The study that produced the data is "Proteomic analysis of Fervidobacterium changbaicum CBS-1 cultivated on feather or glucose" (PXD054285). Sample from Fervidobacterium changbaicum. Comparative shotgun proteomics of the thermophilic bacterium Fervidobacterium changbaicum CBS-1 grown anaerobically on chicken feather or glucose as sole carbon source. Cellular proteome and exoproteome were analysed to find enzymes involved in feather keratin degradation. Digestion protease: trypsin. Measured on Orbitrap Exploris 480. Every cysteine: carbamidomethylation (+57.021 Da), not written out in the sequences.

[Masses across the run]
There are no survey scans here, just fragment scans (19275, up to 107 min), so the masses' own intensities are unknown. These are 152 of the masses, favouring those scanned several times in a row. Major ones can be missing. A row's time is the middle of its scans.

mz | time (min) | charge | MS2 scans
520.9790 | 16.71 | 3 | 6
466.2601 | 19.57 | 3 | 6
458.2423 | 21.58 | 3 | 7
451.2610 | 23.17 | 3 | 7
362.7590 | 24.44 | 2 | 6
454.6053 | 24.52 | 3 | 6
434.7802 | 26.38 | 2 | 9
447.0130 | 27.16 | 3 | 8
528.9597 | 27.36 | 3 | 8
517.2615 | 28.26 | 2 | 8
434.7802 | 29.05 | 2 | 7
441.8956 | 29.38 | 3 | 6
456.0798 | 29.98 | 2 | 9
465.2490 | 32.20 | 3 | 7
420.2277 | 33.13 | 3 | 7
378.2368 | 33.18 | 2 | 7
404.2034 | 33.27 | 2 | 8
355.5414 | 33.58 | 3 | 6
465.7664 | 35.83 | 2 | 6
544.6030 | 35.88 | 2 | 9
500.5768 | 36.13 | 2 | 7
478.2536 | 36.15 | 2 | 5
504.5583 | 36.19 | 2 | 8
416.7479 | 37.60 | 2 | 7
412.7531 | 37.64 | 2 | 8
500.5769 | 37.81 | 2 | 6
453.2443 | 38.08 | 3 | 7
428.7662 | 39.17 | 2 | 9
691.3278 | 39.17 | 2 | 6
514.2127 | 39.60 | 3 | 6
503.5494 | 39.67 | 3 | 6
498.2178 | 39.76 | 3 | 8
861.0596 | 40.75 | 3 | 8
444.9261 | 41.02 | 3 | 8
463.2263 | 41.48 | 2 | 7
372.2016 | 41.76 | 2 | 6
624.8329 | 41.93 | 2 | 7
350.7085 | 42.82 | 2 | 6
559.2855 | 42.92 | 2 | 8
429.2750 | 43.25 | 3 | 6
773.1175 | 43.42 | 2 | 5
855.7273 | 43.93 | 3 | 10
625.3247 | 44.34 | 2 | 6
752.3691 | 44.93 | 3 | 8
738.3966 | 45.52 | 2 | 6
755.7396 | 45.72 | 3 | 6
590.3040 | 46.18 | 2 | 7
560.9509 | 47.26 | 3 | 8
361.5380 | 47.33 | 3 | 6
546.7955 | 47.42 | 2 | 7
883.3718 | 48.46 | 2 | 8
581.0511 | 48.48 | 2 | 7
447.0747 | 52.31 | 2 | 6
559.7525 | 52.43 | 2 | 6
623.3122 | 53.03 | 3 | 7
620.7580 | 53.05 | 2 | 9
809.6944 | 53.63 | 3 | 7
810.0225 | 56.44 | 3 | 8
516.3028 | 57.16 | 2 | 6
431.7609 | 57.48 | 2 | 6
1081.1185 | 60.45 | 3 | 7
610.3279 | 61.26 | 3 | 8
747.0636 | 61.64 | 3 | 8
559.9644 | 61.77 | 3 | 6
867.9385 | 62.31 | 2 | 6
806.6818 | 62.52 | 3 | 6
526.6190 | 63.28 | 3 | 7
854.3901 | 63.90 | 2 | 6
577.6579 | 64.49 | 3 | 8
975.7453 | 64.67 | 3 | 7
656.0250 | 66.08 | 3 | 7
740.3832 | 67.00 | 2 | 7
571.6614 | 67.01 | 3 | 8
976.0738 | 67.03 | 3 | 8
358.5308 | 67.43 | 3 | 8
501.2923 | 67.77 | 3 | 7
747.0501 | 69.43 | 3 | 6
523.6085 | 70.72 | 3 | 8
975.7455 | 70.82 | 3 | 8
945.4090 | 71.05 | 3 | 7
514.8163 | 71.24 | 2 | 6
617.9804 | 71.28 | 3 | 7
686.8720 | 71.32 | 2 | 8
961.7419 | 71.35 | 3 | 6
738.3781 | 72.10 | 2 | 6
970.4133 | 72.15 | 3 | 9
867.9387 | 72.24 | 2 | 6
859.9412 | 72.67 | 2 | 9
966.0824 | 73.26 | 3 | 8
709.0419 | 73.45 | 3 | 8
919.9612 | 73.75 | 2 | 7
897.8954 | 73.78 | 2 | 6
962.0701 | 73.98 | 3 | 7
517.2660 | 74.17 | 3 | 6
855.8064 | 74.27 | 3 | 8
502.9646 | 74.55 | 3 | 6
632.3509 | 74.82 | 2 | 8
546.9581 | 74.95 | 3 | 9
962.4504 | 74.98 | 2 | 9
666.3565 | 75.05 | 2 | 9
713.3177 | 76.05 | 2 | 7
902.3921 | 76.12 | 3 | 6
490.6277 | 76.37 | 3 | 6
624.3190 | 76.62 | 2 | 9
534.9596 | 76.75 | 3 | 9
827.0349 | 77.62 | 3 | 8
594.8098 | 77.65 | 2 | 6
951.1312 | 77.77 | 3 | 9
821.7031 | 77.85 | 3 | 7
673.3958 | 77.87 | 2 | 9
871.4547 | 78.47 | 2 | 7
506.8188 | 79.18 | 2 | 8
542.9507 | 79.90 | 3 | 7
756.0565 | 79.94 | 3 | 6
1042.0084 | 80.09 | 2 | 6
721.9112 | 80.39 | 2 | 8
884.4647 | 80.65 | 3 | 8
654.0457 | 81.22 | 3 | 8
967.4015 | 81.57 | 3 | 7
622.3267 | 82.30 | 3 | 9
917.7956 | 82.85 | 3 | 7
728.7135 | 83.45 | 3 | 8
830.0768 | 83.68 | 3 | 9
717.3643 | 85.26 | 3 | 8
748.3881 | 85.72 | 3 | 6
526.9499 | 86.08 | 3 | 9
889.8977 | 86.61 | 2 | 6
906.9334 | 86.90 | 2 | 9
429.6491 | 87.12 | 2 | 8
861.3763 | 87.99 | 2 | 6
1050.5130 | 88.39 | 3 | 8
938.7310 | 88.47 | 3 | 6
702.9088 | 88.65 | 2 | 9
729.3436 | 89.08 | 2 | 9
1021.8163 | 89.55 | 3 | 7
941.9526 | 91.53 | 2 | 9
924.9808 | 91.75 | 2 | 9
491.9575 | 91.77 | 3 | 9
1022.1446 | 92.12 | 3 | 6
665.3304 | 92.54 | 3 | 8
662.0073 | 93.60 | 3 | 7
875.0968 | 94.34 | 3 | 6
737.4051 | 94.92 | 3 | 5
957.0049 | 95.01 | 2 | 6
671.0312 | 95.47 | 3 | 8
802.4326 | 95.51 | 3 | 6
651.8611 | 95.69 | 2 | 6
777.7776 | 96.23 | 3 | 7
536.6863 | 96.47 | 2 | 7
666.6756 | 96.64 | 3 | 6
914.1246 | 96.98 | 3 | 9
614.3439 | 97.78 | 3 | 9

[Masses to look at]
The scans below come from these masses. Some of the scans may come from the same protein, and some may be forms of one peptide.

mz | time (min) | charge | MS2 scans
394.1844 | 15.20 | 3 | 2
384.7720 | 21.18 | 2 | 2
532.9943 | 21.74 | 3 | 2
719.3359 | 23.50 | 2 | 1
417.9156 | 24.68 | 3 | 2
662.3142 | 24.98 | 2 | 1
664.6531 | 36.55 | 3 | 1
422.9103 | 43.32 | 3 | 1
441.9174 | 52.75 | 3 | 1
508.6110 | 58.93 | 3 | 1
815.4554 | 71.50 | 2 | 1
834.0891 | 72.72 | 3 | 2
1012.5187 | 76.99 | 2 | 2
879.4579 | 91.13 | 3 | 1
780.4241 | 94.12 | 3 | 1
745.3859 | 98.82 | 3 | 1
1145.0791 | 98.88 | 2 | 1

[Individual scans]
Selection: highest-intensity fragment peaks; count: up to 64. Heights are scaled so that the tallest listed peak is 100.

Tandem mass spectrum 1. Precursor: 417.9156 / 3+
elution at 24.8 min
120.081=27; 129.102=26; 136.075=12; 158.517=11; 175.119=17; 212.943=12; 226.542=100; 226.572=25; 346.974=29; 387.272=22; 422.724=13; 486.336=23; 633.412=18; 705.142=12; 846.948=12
First choice: HAKPGQFVIVR [high, 90%]
Fragment annotation: 175.119 is y(1) +R, 387.272 is y(3) +IV, 486.336 is y(4) +V, 633.412 is y(5) +F, 120.081 is immonium F

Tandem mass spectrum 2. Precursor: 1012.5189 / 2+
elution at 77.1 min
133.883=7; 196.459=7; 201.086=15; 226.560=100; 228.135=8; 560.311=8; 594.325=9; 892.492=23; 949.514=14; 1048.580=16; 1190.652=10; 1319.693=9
First choice: LEHTIANLGVAAENLTAAES [high, 90%]
Fragment annotation: 594.325 is b(5), 892.492 is b(8) +ANL, 949.514 is b(9) +G, 1048.580 is b(10) +V, 560.311 is b(11)²⁺ +A, 1190.652 is b(12) +A, 1319.693 is b(13) +E, 228.135 is internal-GVA

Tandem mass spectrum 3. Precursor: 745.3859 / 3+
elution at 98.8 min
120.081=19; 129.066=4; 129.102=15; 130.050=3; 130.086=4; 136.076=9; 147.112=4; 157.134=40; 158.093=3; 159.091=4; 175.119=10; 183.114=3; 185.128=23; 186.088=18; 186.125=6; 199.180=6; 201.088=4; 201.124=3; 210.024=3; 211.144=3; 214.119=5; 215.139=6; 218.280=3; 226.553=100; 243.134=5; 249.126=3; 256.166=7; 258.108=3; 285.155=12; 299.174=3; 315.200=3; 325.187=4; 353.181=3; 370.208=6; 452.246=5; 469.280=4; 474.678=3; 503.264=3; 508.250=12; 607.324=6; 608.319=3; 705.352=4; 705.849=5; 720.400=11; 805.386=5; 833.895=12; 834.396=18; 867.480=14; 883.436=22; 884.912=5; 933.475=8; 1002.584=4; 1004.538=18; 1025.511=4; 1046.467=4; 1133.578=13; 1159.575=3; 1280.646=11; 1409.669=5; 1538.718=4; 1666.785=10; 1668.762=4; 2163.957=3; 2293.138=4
First choice: AIANVVGAEEFEHFLVGFER [high, 90%]
Fragment annotation: 175.119 is y(1) +R, 508.250 is y(4) +GFE, 607.324 is y(5) +V, 720.400 is y(6) +L, 867.480 is y(7) +F, 1004.538 is y(8) +H, 1133.578 is y(9) +E, 1280.646 is y(10) +F, 1409.669 is y(11) +E, 705.352 is y(11)²⁺, 1538.718 is y(12) +E, 805.386 is y(13)²⁺ +A, 1666.785 is y(14) +G, 833.895 is y(14)²⁺, 883.436 is y(15)²⁺ +V, 1025.511 is y(18)²⁺ +ANV, 185.128 is b(2) +AI, 256.166 is b(3) +A, 370.208 is b(4) +N, 469.280 is b(5) +V, 158.093 is y(1)-NH3, 353.181 is b(4)-NH3, 452.246 is b(5)-NH3, 157.134 is a(2), 129.066 is internal-GA, 186.088 is internal-AN, 186.125 is internal-NV-CO, 201.088 is internal-AE, 214.119 is internal-NV, 258.108 is internal-GAE, 285.155 is internal-ANV, 299.174 is internal-IAN, 120.081 is immonium F, 705.849 is y(11)²⁺ 13C, 834.396 is y(14)²⁺ 13C

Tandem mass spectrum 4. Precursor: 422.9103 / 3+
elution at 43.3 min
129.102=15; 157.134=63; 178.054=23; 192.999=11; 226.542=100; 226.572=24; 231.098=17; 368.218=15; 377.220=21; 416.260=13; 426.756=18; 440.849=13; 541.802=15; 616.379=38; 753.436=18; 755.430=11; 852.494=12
First choice: ALTEVHSILQR [very high, 99%]
Fragment annotation: 416.260 is y(3) +LQR, 616.379 is y(5) +SI, 753.436 is y(6) +H, 377.220 is y(6)²⁺, 852.494 is y(7) +V, 426.756 is y(7)²⁺, 541.802 is y(9)²⁺ +TE, 368.218 is y(6)-H2O²⁺, 157.134 is a(2), 231.098 is internal-TE

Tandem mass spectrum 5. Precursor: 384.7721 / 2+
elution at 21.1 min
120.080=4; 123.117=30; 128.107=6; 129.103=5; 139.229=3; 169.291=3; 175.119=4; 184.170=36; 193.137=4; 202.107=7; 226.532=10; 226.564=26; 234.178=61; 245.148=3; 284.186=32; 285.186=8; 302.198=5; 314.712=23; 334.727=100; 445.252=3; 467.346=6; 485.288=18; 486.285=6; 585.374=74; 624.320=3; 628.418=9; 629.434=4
First choice: no confident match

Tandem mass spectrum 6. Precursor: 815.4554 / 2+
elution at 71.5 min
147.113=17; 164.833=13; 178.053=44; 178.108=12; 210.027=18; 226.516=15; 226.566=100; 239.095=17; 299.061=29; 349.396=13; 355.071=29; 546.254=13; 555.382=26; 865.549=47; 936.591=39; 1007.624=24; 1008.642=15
First choice: IGMTGYAAPVNPVVIK [high, 90%]
Fragment annotation: 147.113 is y(1) +K, 555.382 is y(5), 865.549 is y(8) +PVN, 936.591 is y(9) +A, 1007.624 is y(10) +A

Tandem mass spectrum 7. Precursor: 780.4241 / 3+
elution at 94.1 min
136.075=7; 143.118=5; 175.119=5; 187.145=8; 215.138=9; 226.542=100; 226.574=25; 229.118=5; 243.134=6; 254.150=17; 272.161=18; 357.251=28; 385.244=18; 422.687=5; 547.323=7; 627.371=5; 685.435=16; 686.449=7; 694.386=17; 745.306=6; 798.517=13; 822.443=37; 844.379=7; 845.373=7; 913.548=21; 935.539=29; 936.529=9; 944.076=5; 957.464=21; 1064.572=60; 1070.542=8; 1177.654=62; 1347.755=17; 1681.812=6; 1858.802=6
First choice: QTRDEDVLIENIDIGGVALLR [high, 90%]
Fragment annotation: 175.119 is y(1) +R, 685.435 is y(7), 798.517 is y(8) +I, 913.548 is y(9) +D, 745.306 is b(6), 844.379 is b(7) +V, 422.687 is b(7)²⁺, 957.464 is b(8) +L, 1070.542 is b(9) +I

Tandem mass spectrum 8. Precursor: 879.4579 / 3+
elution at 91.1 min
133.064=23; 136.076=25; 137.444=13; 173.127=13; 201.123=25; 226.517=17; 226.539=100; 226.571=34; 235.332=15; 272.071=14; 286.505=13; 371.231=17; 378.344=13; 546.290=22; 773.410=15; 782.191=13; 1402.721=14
First choice: SLVAVVGFVDKDGDIYNAAGVLNDGK [low, 60%]
Fragment annotation: 546.290 is y(5), 773.410 is y(8) +AGV, 201.123 is b(2) +SL, 371.231 is b(4) +VA, 1402.721 is b(14), 173.127 is a(2), 136.076 is immonium Y

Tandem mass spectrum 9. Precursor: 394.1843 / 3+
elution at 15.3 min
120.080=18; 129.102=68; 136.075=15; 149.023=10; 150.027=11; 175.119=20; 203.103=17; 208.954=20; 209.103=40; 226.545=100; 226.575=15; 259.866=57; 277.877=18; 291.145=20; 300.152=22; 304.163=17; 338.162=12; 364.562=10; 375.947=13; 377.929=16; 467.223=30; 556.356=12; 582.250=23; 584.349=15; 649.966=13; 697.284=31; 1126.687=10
First choice: HAFKDDYER [very high, 99%]
Fragment annotation: 175.119 is y(1) +R, 304.163 is y(2) +E, 467.223 is y(3) +Y, 582.250 is y(4) +D, 697.284 is y(5) +D, 209.103 is b(2) +HA, 300.152 is b(5)²⁺ +FKD, 338.162 is b(3)-H2O, 291.145 is b(5)-H2O²⁺, 120.080 is immonium F, 136.075 is immonium Y

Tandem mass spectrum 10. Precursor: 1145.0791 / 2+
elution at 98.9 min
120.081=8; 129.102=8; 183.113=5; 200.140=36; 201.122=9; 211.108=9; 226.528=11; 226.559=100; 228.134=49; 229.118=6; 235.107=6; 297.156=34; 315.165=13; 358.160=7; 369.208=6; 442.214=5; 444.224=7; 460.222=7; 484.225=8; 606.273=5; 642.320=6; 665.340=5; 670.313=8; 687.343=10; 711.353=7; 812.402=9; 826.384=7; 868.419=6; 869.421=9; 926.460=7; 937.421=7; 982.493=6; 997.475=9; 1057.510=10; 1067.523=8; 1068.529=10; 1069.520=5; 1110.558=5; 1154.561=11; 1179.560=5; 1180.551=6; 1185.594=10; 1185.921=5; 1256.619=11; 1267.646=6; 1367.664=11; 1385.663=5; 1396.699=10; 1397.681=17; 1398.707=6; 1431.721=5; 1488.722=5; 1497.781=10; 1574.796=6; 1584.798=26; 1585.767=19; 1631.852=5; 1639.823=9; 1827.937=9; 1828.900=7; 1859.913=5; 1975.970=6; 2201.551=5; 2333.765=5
First choice: NLSFGSVSLQAGAHFGGIDIELG [high, 90%]
Fragment annotation: 1185.594 is y(12), 1256.619 is y(13) +A, 1497.781 is y(15) +LQ, 1584.798 is y(16) +S, 1827.937 is y(19) +GSV, 228.134 is b(2) +NL, 315.165 is b(3) +S, 1110.558 is y(11)-H2O, 1367.664 is y(14)-NH3, 211.108 is b(2)-NH3, 297.156 is b(3)-H2O, 444.224 is b(4)-H2O, 687.343 is b(7)-H2O, 200.140 is a(2), 358.160 is internal-DIE, 120.081 is immonium F

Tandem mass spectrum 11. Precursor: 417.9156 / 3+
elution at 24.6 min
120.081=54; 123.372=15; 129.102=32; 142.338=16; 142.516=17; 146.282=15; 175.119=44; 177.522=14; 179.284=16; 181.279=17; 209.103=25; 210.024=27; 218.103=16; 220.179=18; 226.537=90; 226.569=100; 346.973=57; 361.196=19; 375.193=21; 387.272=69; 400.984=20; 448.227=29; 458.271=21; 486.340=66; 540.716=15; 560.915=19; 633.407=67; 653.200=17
The same precursor as scan 1 and at about the same time. Shared peaks include that scan's y(1), y(3), y(4) and y(5).
First choice: HAKPGQFVIVR [very high, 99%]
Fragment annotation: 175.119 is y(1) +R, 387.272 is y(3) +IV, 486.340 is y(4) +V, 633.407 is y(5) +F, 458.271 is y(8)²⁺ +PGQ, 209.103 is b(2) +HA, 375.193 is b(7)-NH3²⁺, 120.081 is immonium F

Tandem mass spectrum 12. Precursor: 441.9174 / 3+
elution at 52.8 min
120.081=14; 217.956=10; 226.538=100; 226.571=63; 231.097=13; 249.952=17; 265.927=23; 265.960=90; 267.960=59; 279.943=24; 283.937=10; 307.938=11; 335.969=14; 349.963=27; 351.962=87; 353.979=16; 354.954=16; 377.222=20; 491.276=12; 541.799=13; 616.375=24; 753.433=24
Against scan 4, the neutral mass is about 57.02 Da heavier. Shared peaks include that scan's y(5), y(6), y(6)²⁺ and y(9)²⁺.
First choice: GALTEVHSILQR [high, 90%]
Fragment annotation: 616.375 is y(5), 753.433 is y(6) +H, 377.222 is y(6)²⁺, 491.276 is y(8)²⁺ +EV, 541.799 is y(9)²⁺ +T

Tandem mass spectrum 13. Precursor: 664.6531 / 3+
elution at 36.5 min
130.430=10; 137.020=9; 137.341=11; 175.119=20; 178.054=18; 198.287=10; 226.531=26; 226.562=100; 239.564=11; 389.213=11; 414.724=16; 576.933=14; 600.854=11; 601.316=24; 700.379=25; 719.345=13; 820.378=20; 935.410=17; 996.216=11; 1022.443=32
First choice: MRELAVQAASDTNTDVDR [very high, 99%]
Fragment annotation: 175.119 is y(1) +R, 389.213 is y(3) +VD, 719.345 is y(6) +NTD, 820.378 is y(7) +T, 935.410 is y(8) +D, 1022.443 is y(9) +S, 601.316 is b(5), 700.379 is b(6) +V, 414.724 is b(7)²⁺ +Q

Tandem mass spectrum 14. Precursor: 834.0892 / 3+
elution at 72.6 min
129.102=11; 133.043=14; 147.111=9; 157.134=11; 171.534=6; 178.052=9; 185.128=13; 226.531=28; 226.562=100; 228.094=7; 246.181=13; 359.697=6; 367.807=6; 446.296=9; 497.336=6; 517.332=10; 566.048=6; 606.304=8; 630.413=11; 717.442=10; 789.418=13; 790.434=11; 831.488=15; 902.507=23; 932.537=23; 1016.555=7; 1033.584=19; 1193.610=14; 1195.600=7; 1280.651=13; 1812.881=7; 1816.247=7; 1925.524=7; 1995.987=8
First choice: LAPEHQIISCASCTTNSIASIVK [very high, 99%]
Fragment annotation: 147.111 is y(1) +K, 246.181 is y(2) +V, 446.296 is y(4) +SI, 517.332 is y(5) +A, 630.413 is y(6) +I, 717.442 is y(7) +S, 831.488 is y(8) +N, 932.537 is y(9) +T, 1033.584 is y(10) +T, 1193.610 is y(11) +C, 1280.651 is y(12) +S, 185.128 is b(2) +LA, 789.418 is b(7), 902.507 is b(8) +I, 129.102 is y(1)-H2O, 1016.555 is y(10)-NH3, 157.134 is a(2), 133.043 is immonium C(cam)

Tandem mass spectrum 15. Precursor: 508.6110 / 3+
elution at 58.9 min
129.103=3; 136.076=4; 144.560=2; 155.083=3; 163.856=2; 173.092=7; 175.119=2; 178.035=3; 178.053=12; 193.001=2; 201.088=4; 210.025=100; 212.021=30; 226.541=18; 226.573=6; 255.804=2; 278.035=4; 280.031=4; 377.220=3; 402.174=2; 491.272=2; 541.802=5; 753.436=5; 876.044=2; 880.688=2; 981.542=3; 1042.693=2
Relative to scan 12, this peptide measures about 200.08 Da heavier. The peaks in common include that scan's y(6), y(6)²⁺, y(8)²⁺ and y(9)²⁺.
First choice: AEGALTEVHSILQR [high, 90%]
Fragment annotation: 175.119 is y(1) +R, 753.436 is y(6), 377.220 is y(6)²⁺, 981.542 is y(8) +EV, 491.272 is y(8)²⁺, 541.802 is y(9)²⁺ +T, 201.088 is b(2) +AE, 173.092 is a(2)

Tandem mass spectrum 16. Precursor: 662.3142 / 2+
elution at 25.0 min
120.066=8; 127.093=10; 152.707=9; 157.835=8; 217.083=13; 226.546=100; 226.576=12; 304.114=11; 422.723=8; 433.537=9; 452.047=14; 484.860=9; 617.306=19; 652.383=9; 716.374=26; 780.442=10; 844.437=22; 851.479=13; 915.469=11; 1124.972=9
First choice: M(ox)RELAVQASSDT [high, 90%]
Fragment annotation: 120.066 is y(1) +T, 617.306 is b(5), 716.374 is b(6) +V, 844.437 is b(7) +Q, 422.723 is b(7)²⁺, 915.469 is b(8) +A, 217.083 is y(2)-H2O, 304.114 is y(3)-H2O, 851.479 is b(8)-CH4SO

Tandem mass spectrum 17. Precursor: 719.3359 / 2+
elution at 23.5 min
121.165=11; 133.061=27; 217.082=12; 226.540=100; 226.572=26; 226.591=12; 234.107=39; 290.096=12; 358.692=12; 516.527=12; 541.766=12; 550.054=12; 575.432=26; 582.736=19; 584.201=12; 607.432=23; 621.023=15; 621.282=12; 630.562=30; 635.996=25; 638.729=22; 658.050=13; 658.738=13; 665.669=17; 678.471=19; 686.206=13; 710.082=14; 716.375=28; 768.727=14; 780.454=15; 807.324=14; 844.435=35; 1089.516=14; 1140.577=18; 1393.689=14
Compared with scan 16, the neutral mass is about 114.04 Da heavier. The peaks in common include scan 16's b(6) and b(7). Moved by the same mass: that scan's y(1) to 234.107 (y(2) here).
First choice: M(ox)RELAVQASSDTN [high, 90%]
Fragment annotation: 133.061 is y(1) +N, 234.107 is y(2) +T, 716.375 is b(6), 358.692 is b(6)²⁺, 844.435 is b(7) +Q, 217.082 is y(2)-NH3, 290.096 is internal-SSD

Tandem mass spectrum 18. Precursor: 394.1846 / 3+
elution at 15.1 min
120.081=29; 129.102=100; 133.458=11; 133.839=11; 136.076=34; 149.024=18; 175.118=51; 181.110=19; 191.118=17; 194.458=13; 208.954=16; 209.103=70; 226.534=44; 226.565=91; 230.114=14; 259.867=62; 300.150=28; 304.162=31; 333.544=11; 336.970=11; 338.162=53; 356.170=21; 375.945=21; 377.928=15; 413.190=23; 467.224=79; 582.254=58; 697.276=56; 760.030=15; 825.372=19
Same precursor as scan 9 and at about the same time. The peaks in common include that scan's b(2), b(5)²⁺, y(1), y(2), y(3), y(4) and y(5).
First choice: HAFKDDYER [very high, 99%]
Fragment annotation: 175.118 is y(1) +R, 304.162 is y(2) +E, 467.224 is y(3) +Y, 582.254 is y(4) +D, 697.276 is y(5) +D, 825.372 is y(6) +K, 413.190 is y(6)²⁺, 209.103 is b(2) +HA, 356.170 is b(3) +F, 300.150 is b(5)²⁺ +KD, 338.162 is b(3)-H2O, 181.110 is a(2), 120.081 is immonium F, 136.076 is immonium Y

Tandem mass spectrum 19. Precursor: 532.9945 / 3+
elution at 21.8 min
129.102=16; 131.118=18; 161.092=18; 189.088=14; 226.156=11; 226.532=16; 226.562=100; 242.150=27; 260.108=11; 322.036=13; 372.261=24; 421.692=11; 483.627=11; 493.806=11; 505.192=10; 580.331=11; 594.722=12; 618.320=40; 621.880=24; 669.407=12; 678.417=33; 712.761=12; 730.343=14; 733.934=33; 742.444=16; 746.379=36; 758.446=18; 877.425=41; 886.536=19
First choice: IQLGTVVKEEKPKK [high, 90%]
Fragment annotation: 372.261 is y(3) +PKK, 758.446 is y(6) +EEK, 886.536 is y(7) +K, 621.880 is y(11)²⁺, 678.417 is y(12)²⁺ +L, 742.444 is y(13)²⁺ +Q, 242.150 is b(2) +IQ, 129.102 is y(1)-H2O, 669.407 is y(12)-H2O²⁺, 733.934 is y(13)-NH3²⁺

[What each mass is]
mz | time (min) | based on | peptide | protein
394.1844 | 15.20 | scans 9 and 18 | HAFKDDYER | -
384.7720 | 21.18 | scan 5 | unknown | -
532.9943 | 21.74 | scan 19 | IQLGTVVKEEKPKK | -
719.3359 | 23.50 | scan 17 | M(ox)RELAVQASSDTN | Flagellin (A0ABX5QSU7)
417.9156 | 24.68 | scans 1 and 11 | HAKPGQFVIVR | -
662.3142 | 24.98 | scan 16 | M(ox)RELAVQASSDT | Flagellin (A0ABX5QSU7)
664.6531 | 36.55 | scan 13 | MRELAVQAASDTNTDVDR | a variant or close relative of Flagellin (A0ABX5QSU7)
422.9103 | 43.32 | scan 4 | ALTEVHSILQR | Flagellin (A0ABX5QSU7)
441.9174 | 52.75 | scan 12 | GALTEVHSILQR | Flagellin (A0ABX5QSU7)
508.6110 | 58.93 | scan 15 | AEGALTEVHSILQR | Flagellin (A0ABX5QSU7)
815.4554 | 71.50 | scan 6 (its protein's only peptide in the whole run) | IGMTGYAAPVNPVVIK | ABC transporter substrate-binding protein (A0ABX5QQR4) (rests on one peptide)
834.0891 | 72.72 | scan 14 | LAPEHQIISCASCTTNSIASIVK | -
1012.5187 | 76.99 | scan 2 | LEHTIANLGVAAENLTAAES | Flagellin (A0ABX5QSU7)
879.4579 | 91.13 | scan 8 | SLVAVVGFVDKDGDIYNAAGVLNDGK (uncertain) | -
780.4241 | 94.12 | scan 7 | QTRDEDVLIENIDIGGVALLR | -
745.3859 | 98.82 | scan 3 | AIANVVGAEEFEHFLVGFER | -
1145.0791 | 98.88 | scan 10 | NLSFGSVSLQAGAHFGGIDIELG | -

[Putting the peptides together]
- Scans 2, 4, 12, 13, 15, 16 and 17: 7 peptides of Flagellin (CBS1_06785, A0ABX5QSU7) or of its close relatives.